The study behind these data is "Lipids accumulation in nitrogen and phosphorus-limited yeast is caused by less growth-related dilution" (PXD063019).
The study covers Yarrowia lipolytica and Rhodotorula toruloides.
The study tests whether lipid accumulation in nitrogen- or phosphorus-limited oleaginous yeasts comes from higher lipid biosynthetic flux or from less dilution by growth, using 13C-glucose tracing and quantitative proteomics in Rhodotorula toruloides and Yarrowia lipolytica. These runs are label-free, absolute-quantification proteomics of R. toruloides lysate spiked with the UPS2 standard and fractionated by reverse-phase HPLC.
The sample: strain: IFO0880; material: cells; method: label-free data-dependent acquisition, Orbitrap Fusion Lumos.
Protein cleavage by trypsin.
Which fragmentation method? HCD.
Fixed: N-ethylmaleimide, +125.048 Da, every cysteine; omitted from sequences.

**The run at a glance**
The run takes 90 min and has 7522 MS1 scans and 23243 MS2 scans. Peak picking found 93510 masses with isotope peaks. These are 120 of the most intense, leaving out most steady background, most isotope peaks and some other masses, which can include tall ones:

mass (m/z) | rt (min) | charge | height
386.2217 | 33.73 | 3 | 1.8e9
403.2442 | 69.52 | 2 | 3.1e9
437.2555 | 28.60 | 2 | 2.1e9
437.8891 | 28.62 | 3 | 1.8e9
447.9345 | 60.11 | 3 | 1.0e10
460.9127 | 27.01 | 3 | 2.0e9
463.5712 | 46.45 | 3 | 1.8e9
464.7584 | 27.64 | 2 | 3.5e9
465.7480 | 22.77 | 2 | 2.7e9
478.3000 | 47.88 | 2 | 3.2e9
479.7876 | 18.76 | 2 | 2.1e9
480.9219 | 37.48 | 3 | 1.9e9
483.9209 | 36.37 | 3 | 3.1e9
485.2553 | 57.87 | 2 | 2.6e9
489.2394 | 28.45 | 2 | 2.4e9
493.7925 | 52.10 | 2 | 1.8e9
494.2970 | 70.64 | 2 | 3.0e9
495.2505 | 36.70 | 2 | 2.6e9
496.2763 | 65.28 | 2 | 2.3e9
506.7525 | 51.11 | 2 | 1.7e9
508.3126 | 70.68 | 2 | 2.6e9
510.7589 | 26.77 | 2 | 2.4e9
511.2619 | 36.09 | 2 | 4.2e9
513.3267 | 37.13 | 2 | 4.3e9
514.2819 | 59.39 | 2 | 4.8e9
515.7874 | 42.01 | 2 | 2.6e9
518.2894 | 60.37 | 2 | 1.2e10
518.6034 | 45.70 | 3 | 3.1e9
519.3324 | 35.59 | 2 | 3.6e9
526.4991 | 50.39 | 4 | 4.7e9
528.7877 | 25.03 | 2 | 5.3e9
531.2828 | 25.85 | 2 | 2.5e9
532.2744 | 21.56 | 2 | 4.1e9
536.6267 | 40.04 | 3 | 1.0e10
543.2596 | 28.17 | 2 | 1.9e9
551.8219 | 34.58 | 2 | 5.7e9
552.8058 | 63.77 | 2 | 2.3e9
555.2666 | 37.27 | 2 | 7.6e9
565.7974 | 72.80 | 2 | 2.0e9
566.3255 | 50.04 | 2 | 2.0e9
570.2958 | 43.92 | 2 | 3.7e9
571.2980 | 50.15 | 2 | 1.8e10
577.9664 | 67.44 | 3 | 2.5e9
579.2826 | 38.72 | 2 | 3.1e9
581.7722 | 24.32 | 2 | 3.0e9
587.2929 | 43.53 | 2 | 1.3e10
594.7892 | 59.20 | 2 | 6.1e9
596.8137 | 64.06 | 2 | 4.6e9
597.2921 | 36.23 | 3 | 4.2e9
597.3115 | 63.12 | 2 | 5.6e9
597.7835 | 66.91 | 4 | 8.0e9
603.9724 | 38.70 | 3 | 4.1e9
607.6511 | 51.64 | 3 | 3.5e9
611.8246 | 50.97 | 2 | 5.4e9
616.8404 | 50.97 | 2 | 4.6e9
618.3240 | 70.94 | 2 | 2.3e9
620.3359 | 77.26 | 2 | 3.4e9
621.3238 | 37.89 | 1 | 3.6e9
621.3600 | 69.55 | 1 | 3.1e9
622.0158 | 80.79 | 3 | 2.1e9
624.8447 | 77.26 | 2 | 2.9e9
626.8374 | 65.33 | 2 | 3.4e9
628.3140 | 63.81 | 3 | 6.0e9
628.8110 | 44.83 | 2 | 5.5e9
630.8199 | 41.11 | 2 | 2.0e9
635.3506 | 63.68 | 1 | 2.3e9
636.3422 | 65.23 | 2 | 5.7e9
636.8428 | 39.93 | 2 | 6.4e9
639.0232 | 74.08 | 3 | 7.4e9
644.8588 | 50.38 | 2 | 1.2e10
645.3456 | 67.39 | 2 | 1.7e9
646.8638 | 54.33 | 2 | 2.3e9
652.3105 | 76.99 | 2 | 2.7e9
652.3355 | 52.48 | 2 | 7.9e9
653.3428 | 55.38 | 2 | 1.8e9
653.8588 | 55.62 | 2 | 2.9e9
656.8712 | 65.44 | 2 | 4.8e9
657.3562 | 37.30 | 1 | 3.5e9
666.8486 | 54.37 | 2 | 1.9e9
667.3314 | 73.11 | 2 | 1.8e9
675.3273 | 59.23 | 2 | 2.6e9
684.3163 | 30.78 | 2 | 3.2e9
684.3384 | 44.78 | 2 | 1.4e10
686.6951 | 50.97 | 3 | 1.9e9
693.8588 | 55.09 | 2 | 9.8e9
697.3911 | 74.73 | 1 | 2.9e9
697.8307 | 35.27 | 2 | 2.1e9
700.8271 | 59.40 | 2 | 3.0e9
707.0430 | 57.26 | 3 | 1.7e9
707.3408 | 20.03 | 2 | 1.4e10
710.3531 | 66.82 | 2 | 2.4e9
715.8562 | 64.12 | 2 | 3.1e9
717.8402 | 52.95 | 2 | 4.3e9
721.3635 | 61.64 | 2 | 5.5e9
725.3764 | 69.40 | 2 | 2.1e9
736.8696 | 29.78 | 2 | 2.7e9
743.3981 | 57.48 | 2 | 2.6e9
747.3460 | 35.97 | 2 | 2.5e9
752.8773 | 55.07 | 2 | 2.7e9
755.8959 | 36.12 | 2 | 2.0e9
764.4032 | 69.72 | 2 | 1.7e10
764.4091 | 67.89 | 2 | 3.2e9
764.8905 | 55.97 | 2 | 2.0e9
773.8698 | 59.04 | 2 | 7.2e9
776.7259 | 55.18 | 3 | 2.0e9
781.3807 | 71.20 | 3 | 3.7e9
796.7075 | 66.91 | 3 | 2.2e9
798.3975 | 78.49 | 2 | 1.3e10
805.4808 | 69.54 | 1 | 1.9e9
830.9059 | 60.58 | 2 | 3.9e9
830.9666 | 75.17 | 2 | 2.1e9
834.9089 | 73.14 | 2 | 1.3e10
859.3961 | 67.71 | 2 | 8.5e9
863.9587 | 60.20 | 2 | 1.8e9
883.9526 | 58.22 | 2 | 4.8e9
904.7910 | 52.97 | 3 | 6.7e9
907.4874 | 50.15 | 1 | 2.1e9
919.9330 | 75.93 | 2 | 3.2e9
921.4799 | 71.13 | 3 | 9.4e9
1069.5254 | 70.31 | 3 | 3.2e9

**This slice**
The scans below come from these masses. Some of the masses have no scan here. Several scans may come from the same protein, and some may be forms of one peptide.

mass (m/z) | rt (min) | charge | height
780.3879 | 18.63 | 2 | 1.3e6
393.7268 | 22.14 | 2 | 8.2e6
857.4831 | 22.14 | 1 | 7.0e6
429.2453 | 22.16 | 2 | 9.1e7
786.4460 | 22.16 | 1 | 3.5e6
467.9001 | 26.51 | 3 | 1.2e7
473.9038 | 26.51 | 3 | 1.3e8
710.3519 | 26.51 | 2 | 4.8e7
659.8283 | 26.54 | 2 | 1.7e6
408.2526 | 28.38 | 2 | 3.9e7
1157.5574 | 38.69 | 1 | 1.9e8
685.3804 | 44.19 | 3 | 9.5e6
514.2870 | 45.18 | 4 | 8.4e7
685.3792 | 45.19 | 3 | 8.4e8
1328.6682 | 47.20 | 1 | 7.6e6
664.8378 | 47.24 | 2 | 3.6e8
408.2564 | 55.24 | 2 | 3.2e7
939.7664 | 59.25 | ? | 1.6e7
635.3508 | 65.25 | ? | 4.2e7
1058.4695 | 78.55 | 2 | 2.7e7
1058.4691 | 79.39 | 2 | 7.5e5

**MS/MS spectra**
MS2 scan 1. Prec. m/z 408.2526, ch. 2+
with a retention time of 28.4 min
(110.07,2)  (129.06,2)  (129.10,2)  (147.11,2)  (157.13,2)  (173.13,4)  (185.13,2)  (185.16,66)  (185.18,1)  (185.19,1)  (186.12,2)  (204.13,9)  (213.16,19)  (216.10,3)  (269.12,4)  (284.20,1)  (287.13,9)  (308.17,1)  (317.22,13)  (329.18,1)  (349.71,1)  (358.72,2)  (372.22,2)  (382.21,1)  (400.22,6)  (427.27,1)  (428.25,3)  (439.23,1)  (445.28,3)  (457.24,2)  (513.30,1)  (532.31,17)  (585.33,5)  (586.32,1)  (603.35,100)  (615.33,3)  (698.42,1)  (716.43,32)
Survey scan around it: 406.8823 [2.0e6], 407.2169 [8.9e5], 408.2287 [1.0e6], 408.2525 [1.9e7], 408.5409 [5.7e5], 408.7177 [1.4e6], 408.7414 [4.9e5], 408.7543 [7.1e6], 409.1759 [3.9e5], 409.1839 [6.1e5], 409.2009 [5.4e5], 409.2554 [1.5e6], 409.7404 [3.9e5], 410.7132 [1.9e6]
Assigned peaks: y1+ 147.11, y2+ 204.13, y3+ 317.22, y4+ 445.28, y5+ 532.31, y6+ 603.35, y7+ 716.43, y7++ 358.72, b2+ 213.16, b3+ 284.20, y1-H2O+ 129.10, y2-H2O+ 186.12, y4-H2O+ 427.27, y4-NH3+ 428.25, y6-H2O+ 585.33, y6-NH3+ 586.32, y7-H2O+ 698.42, y7-H2O++ 349.71, a2+ 185.16, LA-CO internal 157.13, LA internal 185.13, SQ internal 216.10, ASQ-H2O internal 269.12, ASQ internal 287.13, SQL internal 329.18, LASQ internal 400.22
Call: VLASQLGK - very strong, 99%
Source protein: RHTO0S12e02982g1_1 (RHTO0S_12e02982g, A0A061BH55)

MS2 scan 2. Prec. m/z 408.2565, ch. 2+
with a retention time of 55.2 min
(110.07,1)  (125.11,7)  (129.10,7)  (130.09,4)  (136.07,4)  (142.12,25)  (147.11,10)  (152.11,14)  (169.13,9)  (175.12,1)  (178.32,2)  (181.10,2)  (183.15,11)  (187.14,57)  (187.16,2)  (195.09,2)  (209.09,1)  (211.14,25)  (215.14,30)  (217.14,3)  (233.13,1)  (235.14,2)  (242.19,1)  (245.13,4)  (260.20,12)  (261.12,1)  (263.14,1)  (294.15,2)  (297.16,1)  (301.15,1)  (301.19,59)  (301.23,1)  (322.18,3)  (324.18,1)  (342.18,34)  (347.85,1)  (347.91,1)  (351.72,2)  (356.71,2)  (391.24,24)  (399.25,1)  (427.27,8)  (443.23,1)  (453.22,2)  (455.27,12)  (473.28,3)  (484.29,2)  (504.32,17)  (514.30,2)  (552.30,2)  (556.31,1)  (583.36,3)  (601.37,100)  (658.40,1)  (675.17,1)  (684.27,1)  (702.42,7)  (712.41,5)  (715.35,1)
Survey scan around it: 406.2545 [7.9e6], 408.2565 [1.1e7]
Assigned peaks: y1+ 147.11, y2+ 260.20, y3+ 391.24, y4+ 504.32, y5+ 601.37, y5++ 301.19, y6+ 702.42, y6++ 351.72, b2+ 215.14, b5+ 556.31, y1-H2O+ 129.10, y1-NH3+ 130.09, y2-H2O+ 242.19, a2+ 187.14, precursor-H2O++ 399.25, PL-CO internal 183.15, PL internal 211.14, LM-CO internal 217.14, LM internal 245.13, PLM internal 342.18, TPLM internal 443.23, PLML internal 455.27
Call: LTPLMLK - very strong, 99%
Source protein: RHTO0S12e02982g1_1 (RHTO0S_12e02982g, A0A061BH55)

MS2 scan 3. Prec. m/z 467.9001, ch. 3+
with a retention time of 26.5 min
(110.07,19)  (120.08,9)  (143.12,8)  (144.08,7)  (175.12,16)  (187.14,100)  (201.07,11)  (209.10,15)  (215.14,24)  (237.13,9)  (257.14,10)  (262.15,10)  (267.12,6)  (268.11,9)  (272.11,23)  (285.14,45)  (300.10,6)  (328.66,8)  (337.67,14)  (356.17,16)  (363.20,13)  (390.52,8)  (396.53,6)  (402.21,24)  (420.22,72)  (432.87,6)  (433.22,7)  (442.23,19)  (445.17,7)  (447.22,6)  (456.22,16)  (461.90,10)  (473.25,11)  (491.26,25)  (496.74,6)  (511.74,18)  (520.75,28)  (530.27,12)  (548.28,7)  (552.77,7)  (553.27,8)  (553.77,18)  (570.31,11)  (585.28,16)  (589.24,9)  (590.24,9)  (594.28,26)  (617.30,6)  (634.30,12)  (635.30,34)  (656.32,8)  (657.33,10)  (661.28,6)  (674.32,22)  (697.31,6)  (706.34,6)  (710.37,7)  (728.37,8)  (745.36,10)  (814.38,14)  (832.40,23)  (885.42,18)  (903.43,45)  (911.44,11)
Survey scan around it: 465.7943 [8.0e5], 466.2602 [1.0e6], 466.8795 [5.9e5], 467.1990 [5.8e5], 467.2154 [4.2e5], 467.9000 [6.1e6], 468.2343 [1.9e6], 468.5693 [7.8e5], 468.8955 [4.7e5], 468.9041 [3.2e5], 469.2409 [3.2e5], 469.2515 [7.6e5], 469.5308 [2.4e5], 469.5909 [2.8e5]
Assigned peaks: no assignments
Call: unknown

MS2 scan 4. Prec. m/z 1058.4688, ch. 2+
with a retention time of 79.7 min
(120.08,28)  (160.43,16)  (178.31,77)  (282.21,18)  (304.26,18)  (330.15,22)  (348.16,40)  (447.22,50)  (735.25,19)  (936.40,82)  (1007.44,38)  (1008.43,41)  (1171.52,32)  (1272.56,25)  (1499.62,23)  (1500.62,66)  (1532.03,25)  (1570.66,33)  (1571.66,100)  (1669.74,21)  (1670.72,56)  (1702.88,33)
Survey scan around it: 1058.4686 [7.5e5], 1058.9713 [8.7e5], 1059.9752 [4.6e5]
Assigned peaks: y8+ 936.40, y9+ 1007.44, y12+ 1499.62, y13+ 1570.66, y14+ 1669.74, b3+ 348.16, b4+ 447.22, b3-H2O+ 330.15, F immonium 120.08
Call: EAFVVACTYAPTDDEFGR - strong, 90%
Source protein: Protein transport protein SEC31 (AAT19DRAFT_12671, A0A2T0AGX2)

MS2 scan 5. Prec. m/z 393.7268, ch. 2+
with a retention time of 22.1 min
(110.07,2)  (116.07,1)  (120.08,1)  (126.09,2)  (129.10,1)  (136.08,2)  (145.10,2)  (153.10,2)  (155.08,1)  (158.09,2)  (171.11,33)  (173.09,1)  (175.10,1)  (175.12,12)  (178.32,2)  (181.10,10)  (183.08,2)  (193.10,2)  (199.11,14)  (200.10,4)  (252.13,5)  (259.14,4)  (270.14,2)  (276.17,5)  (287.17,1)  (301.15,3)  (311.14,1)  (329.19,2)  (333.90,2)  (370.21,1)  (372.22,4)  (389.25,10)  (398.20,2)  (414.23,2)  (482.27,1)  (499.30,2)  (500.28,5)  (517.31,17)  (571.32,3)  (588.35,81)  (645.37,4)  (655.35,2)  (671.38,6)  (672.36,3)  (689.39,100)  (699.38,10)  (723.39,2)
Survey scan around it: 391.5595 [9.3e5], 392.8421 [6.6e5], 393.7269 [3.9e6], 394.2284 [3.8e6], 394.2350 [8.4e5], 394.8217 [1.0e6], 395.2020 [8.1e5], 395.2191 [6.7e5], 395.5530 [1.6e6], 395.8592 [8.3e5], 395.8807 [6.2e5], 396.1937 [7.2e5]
Assigned peaks: y1+ 175.12, y2+ 276.17, y3+ 389.25, y4+ 517.31, y5+ 588.35, y6+ 689.39, b2+ 199.11, b3+ 270.14, b4+ 398.20, y1-NH3+ 158.09, y2-NH3+ 259.14, y3-NH3+ 372.22, y4-H2O+ 499.30, y4-NH3+ 500.28, y5-NH3+ 571.32, y6-H2O+ 671.38, y6-NH3+ 672.36, b2-H2O+ 181.10, b3-H2O+ 252.13, a2+ 171.11, TA-CO internal 145.10, TA-H2O internal 155.08, TA internal 173.09, AQ internal 200.10, TAQ internal 301.15, TAQL internal 414.23
Call: PTAQLTR - very strong, 99%
Source protein: Protein transport protein SEC31 (AAT19DRAFT_12671, A0A2T0AGX2)

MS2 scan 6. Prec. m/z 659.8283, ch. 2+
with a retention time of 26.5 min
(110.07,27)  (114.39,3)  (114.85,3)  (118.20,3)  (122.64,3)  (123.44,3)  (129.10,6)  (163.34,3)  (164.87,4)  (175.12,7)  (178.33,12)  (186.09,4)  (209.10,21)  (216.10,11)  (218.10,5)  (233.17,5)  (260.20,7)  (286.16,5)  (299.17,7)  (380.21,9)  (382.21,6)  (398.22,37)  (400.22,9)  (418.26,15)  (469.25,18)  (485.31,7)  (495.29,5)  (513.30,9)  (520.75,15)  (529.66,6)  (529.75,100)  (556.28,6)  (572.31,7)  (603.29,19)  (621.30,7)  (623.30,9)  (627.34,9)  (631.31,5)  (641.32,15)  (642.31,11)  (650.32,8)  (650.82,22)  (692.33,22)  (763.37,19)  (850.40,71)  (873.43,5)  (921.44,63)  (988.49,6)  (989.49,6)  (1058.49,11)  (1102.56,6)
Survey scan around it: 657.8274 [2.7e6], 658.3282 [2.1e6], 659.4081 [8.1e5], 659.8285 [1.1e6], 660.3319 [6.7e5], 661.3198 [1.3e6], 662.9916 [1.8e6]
Assigned peaks: y1+ 175.12, y8+ 692.33, y9+ 763.37, y10+ 850.40, y11+ 921.44, y12+ 1058.49, y12++ 529.75, y13++ 603.29, b3+ 398.22, b4+ 469.25, b5+ 556.28, y12-H2O++ 520.75, b3-H2O+ 380.21, a2+ 233.17, precursor-H2O++ 650.82, GAG internal 186.09, HA internal 209.10, SAG internal 216.10, H immonium 110.07
Call: LFHASAGSGAGTSR - very strong, 99%
Source protein: Protein transport protein SEC31 (AAT19DRAFT_12671, A0A2T0AGX2)

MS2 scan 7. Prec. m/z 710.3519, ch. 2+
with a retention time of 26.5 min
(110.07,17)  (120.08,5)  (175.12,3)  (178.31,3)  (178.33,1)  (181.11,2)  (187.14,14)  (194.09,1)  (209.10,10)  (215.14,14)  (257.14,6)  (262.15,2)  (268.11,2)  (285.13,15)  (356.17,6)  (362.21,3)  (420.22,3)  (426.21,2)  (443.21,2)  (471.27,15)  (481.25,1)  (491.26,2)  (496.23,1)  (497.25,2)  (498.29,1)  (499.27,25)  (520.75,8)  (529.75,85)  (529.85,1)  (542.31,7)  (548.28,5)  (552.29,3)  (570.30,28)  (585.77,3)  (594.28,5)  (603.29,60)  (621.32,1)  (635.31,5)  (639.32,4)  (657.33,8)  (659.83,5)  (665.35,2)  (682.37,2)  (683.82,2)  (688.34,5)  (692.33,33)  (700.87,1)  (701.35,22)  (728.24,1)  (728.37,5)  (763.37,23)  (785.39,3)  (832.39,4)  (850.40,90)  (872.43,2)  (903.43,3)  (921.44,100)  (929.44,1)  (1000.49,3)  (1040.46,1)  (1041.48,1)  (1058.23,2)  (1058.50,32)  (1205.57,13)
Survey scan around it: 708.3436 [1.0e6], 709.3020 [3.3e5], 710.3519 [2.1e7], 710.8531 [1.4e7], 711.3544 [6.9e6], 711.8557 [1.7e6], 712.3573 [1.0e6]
Against scan 6, this peptide measures about 101.05 Da heavier. The peaks in common include scan 6's y1+, y8+, y9+, y10+, y11+, y12+, y12++ and y13++. Shifted by that mass: scan 6's b3+ to 499.27 (b4+ here), b4+ to 570.30 (b5+ here), b5+ to 657.33 (b6+ here).
Assigned peaks: y1+ 175.12, y2+ 262.15, y4+ 420.22, y5+ 491.26, y6+ 548.28, y7+ 635.31, y8+ 692.33, y9+ 763.37, y10+ 850.40, y11+ 921.44, y12+ 1058.50, y12++ 529.75, y13+ 1205.57, y13++ 603.29, y14++ 659.83, b2+ 215.14, b3+ 362.21, b4+ 499.27, b5+ 570.30, b6+ 657.33, b7+ 728.37, b8+ 785.39, b9+ 872.43, b10+ 929.44, b11+ 1000.49, y10-H2O+ 832.39, y11-H2O+ 903.43, y12-NH3+ 1041.48, y12-H2O++ 520.75, y13-H2O++ 594.28, b4-H2O+ 481.25, b5-H2O+ 552.29, b6-H2O+ 639.32, a2+ 187.14, a4+ 471.27, a5+ 542.31, precursor-H2O++ 701.35, HA-CO internal 181.11, HA internal 209.10, FH-CO internal 257.14, FH internal 285.13, FHA internal 356.17, FHAS internal 443.21, H immonium 110.07, F immonium 120.08
Call: TLFHASAGSGAGTSR - very strong, 99%
Source protein: Protein transport protein SEC31 (AAT19DRAFT_12671, A0A2T0AGX2)

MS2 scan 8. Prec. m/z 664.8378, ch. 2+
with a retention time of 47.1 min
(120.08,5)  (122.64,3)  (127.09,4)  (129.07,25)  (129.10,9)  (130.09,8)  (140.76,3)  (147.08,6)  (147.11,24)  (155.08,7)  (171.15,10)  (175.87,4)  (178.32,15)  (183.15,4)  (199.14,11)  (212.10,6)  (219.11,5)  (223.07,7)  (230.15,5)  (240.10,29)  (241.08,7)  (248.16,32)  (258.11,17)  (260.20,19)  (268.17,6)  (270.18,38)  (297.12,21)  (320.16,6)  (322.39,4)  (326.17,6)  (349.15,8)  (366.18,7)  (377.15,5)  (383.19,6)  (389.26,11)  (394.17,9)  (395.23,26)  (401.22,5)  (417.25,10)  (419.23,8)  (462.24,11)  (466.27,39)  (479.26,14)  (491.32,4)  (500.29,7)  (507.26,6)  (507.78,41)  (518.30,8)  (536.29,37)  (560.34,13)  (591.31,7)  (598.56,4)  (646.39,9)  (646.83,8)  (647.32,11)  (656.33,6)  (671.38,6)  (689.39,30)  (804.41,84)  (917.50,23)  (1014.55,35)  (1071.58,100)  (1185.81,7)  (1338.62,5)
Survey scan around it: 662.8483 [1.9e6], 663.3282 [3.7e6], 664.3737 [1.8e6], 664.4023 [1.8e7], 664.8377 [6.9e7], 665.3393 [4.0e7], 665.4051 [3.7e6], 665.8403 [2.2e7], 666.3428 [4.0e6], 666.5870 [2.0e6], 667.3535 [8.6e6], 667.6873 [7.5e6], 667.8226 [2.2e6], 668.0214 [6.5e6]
Assigned peaks: y1+ 147.11, y2+ 260.20, y5+ 560.34, y6+ 689.39, y7+ 804.41, y8+ 917.50, y9+ 1014.55, y9++ 507.78, y10+ 1071.58, y10++ 536.29, b2+ 258.11, y1-H2O+ 129.10, y1-NH3+ 130.09, y6-H2O+ 671.38, y11-H2O++ 591.31, b2-H2O+ 240.10, b2-NH3+ 241.08, b3-H2O+ 297.12, b4-H2O+ 394.17, b5-H2O+ 507.26, precursor-NH3++ 656.33, GPL internal 268.17, PLD internal 326.17, GPLD internal 383.19
Call: EQGPLDENSVLK - very strong, 99%
Source protein: cytochrome-b5 reductase (FGENESH: predicted gene_7.5, A0A0K3CDE6)

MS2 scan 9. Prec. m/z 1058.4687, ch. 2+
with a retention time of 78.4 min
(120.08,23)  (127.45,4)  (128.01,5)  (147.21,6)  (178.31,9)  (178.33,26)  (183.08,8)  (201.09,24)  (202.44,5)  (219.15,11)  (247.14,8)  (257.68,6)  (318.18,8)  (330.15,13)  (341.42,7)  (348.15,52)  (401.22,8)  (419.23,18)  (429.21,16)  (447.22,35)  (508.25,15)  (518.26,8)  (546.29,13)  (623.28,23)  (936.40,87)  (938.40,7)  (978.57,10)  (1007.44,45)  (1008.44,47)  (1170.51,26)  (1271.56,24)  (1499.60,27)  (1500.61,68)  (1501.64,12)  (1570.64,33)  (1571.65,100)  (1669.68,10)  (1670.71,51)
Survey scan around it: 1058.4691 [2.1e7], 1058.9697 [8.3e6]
Same precursor as scan 4. Recurring here: that scan's b3+, b4+, y8+, y9+, y12+ and y13+.
Assigned peaks: y4+ 508.25, y5+ 623.28, y8+ 936.40, y9+ 1007.44, y10+ 1170.51, y11+ 1271.56, y12+ 1499.60, y13+ 1570.64, b2+ 201.09, b3+ 348.15, b4+ 447.22, b5+ 546.29, b2-H2O+ 183.08, b3-H2O+ 330.15, b4-H2O+ 429.21, a4+ 419.23, FV-CO internal 219.15, FV internal 247.14, AFV internal 318.18, F immonium 120.08, y9+ M+1 1008.44
Call: EAFVVACTYAPTDDEFGR - very strong, 99%
Source protein: Protein transport protein SEC31 (AAT19DRAFT_12671, A0A2T0AGX2)

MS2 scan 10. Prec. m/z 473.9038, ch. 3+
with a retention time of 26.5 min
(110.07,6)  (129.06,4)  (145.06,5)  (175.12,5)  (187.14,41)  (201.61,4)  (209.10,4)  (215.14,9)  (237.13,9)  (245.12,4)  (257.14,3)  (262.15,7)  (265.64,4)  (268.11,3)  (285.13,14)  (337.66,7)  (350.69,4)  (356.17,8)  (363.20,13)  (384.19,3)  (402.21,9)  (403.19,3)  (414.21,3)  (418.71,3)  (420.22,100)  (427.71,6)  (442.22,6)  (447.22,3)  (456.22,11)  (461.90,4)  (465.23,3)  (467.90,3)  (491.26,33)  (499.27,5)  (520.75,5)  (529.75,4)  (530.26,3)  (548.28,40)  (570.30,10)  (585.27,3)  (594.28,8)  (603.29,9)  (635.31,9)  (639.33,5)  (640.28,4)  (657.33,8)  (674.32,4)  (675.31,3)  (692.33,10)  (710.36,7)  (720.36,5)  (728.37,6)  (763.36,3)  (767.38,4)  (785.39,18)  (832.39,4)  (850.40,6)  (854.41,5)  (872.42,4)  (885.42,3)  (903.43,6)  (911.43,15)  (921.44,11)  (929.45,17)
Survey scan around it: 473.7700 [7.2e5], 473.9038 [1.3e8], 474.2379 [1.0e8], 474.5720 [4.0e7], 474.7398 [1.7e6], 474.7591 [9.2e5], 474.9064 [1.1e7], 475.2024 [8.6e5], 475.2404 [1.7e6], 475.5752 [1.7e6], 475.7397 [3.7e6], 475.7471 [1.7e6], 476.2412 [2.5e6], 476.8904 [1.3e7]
Same neutral mass as scan 7, at another charge and at about the same time. The peaks in common include that scan's y6+, y7+, y8+, y9+, y10+, y11+, y12++ and y13++.
Assigned peaks: y1+ 175.12, y2+ 262.15, y3+ 363.20, y4+ 420.22, y5+ 491.26, y6+ 548.28, y7+ 635.31, y8+ 692.33, y9+ 763.36, y10+ 850.40, y11+ 921.44, y12++ 529.75, y13++ 603.29, b2+ 215.14, b4+ 499.27, b5+ 570.30, b6+ 657.33, b7+ 728.37, b8+ 785.39, b9+ 872.42, b10+ 929.45, b10++ 465.23, y2-NH3+ 245.12, y4-H2O+ 402.21, y4-NH3+ 403.19, y4-H2O++ 201.61, y5-H2O++ 237.13, y6-H2O+ 530.26, y6-H2O++ 265.64, y8-H2O+ 674.32, y8-NH3+ 675.31, y8-H2O++ 337.66, y10-H2O+ 832.39, y11-H2O+ 903.43, y12-H2O++ 520.75, y13-H2O++ 594.28, b6-H2O+ 639.33, b7-H2O+ 710.36, b8-H2O+ 767.38, b8-H2O++ 384.19, b9-H2O+ 854.41, b9-H2O++ 427.71, b10-H2O+ 911.43, b10-H2O++ 456.22, a2+ 187.14, precursor-H2O+++ 467.90, AG internal 129.06, GS internal 145.06, HA internal 209.10, FH-CO internal 257.14, FH internal 285.13, FHA internal 356.17, H immonium 110.07
Call: TLFHASAGSGAGTSR - very strong, 99%
Source protein: Protein transport protein SEC31 (AAT19DRAFT_12671, A0A2T0AGX2)

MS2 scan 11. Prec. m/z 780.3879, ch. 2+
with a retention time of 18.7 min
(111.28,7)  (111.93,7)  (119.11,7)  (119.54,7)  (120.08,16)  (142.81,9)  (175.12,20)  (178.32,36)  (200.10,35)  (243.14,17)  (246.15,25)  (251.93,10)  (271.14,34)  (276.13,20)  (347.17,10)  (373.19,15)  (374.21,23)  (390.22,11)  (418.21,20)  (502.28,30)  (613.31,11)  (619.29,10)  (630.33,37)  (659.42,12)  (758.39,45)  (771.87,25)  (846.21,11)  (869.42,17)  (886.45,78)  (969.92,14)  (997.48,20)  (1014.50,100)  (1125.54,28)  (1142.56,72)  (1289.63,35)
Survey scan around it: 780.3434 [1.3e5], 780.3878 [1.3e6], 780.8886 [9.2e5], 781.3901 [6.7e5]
Assigned peaks: y1+ 175.12, y2+ 246.15, y3+ 374.21, y4+ 502.28, y5+ 630.33, y6+ 758.39, y7+ 886.45, y8+ 1014.50, y9+ 1142.56, y10+ 1289.63, b3+ 200.10, b4+ 271.14, b5+ 418.21, y5-NH3+ 613.31, y7-NH3+ 869.42, y8-NH3+ 997.48, y9-NH3+ 1125.54, a4+ 243.14, a5+ 390.22, precursor-NH3++ 771.87, FQ internal 276.13, AFQ internal 347.17, F immonium 120.08
Call: AGAAFQQQQQQQAR - very strong, 99%
Source protein: Protein transport protein SEC31 (AAT19DRAFT_12671, A0A2T0AGX2)

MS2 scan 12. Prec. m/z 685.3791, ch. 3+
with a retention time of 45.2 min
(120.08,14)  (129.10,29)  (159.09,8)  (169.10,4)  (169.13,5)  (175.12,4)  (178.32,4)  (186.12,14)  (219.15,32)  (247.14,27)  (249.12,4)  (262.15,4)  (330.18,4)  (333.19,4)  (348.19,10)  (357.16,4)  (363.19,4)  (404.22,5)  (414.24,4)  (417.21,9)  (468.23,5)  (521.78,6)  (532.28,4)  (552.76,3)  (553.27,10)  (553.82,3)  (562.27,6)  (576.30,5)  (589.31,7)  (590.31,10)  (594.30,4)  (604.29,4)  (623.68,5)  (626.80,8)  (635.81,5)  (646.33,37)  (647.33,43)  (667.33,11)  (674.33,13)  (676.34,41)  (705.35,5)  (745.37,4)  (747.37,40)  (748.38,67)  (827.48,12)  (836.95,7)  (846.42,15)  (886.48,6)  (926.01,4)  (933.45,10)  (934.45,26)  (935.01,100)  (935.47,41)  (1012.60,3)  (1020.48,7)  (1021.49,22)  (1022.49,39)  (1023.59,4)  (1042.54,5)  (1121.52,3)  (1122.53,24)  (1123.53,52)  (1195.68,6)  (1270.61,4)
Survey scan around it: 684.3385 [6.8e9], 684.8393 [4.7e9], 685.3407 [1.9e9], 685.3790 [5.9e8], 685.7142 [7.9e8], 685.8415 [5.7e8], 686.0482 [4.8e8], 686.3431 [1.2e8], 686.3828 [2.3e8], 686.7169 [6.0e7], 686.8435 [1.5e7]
Assigned peaks: y3+ 363.19, y6+ 674.33, y7+ 745.37, y8+ 846.42, y10+ 1042.54, y10++ 521.78, y15++ 836.95, y16++ 886.48, y17++ 935.01, y17+++ 623.68, b2+ 186.12, b9+ 1012.60, y1-H2O+ 129.10, y17-H2O++ 926.01, b2-NH3+ 169.10
Call: GKPVIRPYTPVTAPDVTDK - strong, 90%
Source protein: cytochrome-b5 reductase (FGENESH: predicted gene_7.5, A0A0K3CDE6)
Probable second peptide in the scan: VFTSWTGGGAAASR, 2+, precursor 684.34. Ions: y1+ 175.12, b2+ 247.14, y2+ 262.15, y3+ 333.19, b3+ 348.19, y4+ 404.22, y6+ 532.28, y7+ 589.31, y8+ 646.33, y9+ 747.37, y10+ 933.45, y11+ 1020.48, y12+ 1121.52

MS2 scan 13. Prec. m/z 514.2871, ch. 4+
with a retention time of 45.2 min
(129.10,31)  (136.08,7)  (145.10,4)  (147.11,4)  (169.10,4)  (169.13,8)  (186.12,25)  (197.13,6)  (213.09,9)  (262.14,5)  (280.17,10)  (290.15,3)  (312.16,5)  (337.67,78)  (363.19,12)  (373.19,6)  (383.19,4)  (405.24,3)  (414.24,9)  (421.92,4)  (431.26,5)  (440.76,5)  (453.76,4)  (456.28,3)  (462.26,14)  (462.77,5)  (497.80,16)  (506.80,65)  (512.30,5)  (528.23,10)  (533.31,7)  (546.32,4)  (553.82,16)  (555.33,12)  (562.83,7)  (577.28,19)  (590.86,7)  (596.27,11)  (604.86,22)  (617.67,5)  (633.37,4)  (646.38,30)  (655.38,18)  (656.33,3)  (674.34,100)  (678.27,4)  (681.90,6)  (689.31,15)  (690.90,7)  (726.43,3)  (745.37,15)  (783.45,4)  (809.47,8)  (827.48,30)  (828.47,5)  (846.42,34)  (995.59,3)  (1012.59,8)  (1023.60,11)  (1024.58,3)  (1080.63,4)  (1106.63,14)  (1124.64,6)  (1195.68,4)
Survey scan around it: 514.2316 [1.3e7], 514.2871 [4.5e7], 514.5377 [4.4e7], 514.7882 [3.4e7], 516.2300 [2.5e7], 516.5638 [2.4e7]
The same neutral mass as scan 12, at another charge and at about the same time. Shared peaks include that scan's b2+, b9+, y3+, y6+, y7+ and y8+.
Assigned peaks: y1+ 147.11, y2+ 262.14, y3+ 363.19, y4+ 462.26, y5+ 577.28, y6+ 674.34, y6++ 337.67, y7+ 745.37, y7++ 373.19, y8+ 846.42, b2+ 186.12, b8++ 456.28, b9+ 1012.59, b9++ 506.80, b10++ 555.33, b11++ 604.86, b12++ 655.38, b13++ 690.90, y1-H2O+ 129.10, y6-H2O+ 656.33, b2-NH3+ 169.10, b9-H2O++ 497.80, b10-H2O++ 546.32, b12-H2O++ 646.38, b13-H2O++ 681.90, PV-CO internal 169.13, PV internal 197.13, PD internal 213.09, PDV internal 312.16, APDV internal 383.19, PDVTD internal 528.23, PVIRPY internal 726.43, Y immonium 136.08
Call: GKPVIRPYTPVTAPDVTDK - very strong, 99%
Source protein: cytochrome-b5 reductase (FGENESH: predicted gene_7.5, A0A0K3CDE6)

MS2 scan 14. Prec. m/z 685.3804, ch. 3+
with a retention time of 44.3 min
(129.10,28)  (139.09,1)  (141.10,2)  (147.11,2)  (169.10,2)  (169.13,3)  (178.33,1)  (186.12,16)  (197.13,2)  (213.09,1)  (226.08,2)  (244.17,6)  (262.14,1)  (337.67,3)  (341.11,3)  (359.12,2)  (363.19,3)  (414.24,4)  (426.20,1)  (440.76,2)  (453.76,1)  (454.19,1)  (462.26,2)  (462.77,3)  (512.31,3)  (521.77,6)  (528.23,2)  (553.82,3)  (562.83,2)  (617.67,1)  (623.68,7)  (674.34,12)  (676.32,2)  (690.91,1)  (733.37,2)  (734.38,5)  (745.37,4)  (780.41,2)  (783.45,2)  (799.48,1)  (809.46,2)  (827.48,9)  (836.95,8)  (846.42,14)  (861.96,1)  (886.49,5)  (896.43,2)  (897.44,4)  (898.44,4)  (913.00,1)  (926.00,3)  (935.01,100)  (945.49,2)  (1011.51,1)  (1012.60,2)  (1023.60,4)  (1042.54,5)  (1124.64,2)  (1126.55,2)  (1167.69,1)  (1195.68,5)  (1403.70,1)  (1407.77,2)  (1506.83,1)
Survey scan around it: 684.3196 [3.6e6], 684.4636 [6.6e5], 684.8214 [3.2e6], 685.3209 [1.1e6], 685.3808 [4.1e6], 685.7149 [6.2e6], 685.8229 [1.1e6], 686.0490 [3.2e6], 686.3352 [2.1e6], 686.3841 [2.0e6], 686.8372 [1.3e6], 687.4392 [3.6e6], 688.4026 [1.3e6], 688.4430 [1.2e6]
Same neutral mass as scan 13, at another charge. The peaks in common include scan 13's y1+, y2+, y3+, y4+, y6+, y6++, y7+ and y8+.
Assigned peaks: y1+ 147.11, y2+ 262.14, y3+ 363.19, y4+ 462.26, y6+ 674.34, y6++ 337.67, y7+ 745.37, y8+ 846.42, y9+ 945.49, y10+ 1042.54, y10++ 521.77, y13+ 1403.70, y14++ 780.41, y15++ 836.95, y16++ 886.49, y17++ 935.01, y17+++ 623.68, b2+ 186.12, b9+ 1012.60, b13++ 690.91, y1-H2O+ 129.10, y11-NH3+ 1126.55, y17-H2O++ 926.00, b2-NH3+ 169.10, PV-CO internal 169.13, PV internal 197.13, PD internal 213.09
Call: GKPVIRPYTPVTAPDVTDK - very strong, 99%
Source protein: cytochrome-b5 reductase (FGENESH: predicted gene_7.5, A0A0K3CDE6)

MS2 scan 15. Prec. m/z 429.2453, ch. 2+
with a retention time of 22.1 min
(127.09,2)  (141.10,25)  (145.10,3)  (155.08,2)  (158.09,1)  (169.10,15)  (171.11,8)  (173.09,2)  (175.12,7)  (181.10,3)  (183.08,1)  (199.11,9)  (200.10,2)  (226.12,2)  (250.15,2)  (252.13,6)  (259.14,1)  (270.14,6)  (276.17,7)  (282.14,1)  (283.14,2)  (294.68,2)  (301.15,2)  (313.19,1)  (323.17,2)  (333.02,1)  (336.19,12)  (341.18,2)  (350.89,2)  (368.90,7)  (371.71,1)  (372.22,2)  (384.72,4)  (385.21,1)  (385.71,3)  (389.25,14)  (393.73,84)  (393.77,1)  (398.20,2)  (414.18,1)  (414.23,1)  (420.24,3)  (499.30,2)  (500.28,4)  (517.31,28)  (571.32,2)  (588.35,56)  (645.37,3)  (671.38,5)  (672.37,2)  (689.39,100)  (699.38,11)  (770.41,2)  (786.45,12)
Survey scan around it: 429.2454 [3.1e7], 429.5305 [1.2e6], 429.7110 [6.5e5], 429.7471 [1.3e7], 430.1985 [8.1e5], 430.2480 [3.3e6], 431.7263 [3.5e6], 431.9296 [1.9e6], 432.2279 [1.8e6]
Compared with scan 5, the neutral mass is about 71.04 Da heavier. The two peak together, so the shorter may have broken off the longer in the ion source. Shared peaks include that scan's y1+, y2+, y3+, y4+, y5+ and y6+. Shifted by that mass: scan 5's b2+ to 270.14 (b3+ here), b3+ to 341.18 (b4+ here).
Assigned peaks: y1+ 175.12, y2+ 276.17, y3+ 389.25, y4+ 517.31, y5+ 588.35, y5++ 294.68, y6+ 689.39, y7+ 786.45, y7++ 393.73, b2+ 169.10, b3+ 270.14, b4+ 341.18, y1-NH3+ 158.09, y2-NH3+ 259.14, y3-NH3+ 372.22, y4-H2O+ 499.30, y4-NH3+ 500.28, y4-H2O++ 250.15, y5-NH3+ 571.32, y6-H2O+ 671.38, y6-NH3+ 672.37, y6-H2O++ 336.19, y7-H2O++ 384.72, y7-NH3++ 385.21, b3-H2O+ 252.13, b4-H2O+ 323.17, a2+ 141.10, a4+ 313.19, precursor-H2O++ 420.24, TA-CO internal 145.10, TA-H2O internal 155.08, PT-CO internal 171.11, TA internal 173.09, PT-H2O internal 181.10, PT internal 199.11, AQ internal 200.10, TAQ-H2O internal 283.14, TAQ internal 301.15, PTAQ internal 398.20, TAQL internal 414.23
Call: APTAQLTR - very strong, 99%
Source protein: Protein transport protein SEC31 (AAT19DRAFT_12671, A0A2T0AGX2)

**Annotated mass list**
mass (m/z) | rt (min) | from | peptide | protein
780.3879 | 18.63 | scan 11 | AGAAFQQQQQQQAR | Protein transport protein SEC31 (A0A2T0AGX2)
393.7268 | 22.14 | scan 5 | PTAQLTR | Protein transport protein SEC31 (A0A2T0AGX2)
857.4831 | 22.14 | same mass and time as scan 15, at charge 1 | APTAQLTR | Protein transport protein SEC31 (A0A2T0AGX2)
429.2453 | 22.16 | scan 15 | APTAQLTR | Protein transport protein SEC31 (A0A2T0AGX2)
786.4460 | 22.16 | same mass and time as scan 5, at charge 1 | PTAQLTR | Protein transport protein SEC31 (A0A2T0AGX2)
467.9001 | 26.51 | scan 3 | unlabelled | -
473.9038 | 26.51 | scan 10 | TLFHASAGSGAGTSR | Protein transport protein SEC31 (A0A2T0AGX2)
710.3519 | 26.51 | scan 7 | TLFHASAGSGAGTSR | Protein transport protein SEC31 (A0A2T0AGX2)
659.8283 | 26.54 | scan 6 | LFHASAGSGAGTSR | Protein transport protein SEC31 (A0A2T0AGX2)
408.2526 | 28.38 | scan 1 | VLASQLGK | RHTO0S12e02982g1_1 (A0A061BH55)
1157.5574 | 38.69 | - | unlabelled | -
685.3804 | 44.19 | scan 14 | GKPVIRPYTPVTAPDVTDK | cytochrome-b5 reductase (A0A0K3CDE6)
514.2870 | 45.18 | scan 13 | GKPVIRPYTPVTAPDVTDK | cytochrome-b5 reductase (A0A0K3CDE6)
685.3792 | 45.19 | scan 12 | GKPVIRPYTPVTAPDVTDK | cytochrome-b5 reductase (A0A0K3CDE6)
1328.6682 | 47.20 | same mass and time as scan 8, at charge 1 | EQGPLDENSVLK | cytochrome-b5 reductase (A0A0K3CDE6)
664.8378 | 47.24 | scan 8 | EQGPLDENSVLK | cytochrome-b5 reductase (A0A0K3CDE6)
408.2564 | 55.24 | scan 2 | LTPLMLK | RHTO0S12e02982g1_1 (A0A061BH55)
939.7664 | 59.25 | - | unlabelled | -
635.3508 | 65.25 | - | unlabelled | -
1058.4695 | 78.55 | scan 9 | EAFVVACTYAPTDDEFGR | Protein transport protein SEC31 (A0A2T0AGX2)
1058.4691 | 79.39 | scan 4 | EAFVVACTYAPTDDEFGR | Protein transport protein SEC31 (A0A2T0AGX2)

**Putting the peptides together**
- Scans 1 and 2: 2 peptides of RHTO0S12e02982g1_1 (RHTO0S_12e02982g, A0A061BH55). These scans cover residues 131-137 and 185-192 of its 268 residues.
- Scans 4, 5, 6, 7, 9, 10, 11 and 15: 6 peptides of Protein transport protein SEC31 (AAT19DRAFT_12671, A0A2T0AGX2). These scans cover residues 2-9, 504-518, 788-805 and 980-993 of its 1681 residues.
- Scans 8, 12, 13 and 14: 2 peptides of cytochrome-b5 reductase (FGENESH: predicted gene_7.5, A0A0K3CDE6). These scans cover residues 160-178 and 345-356 of its 368 residues.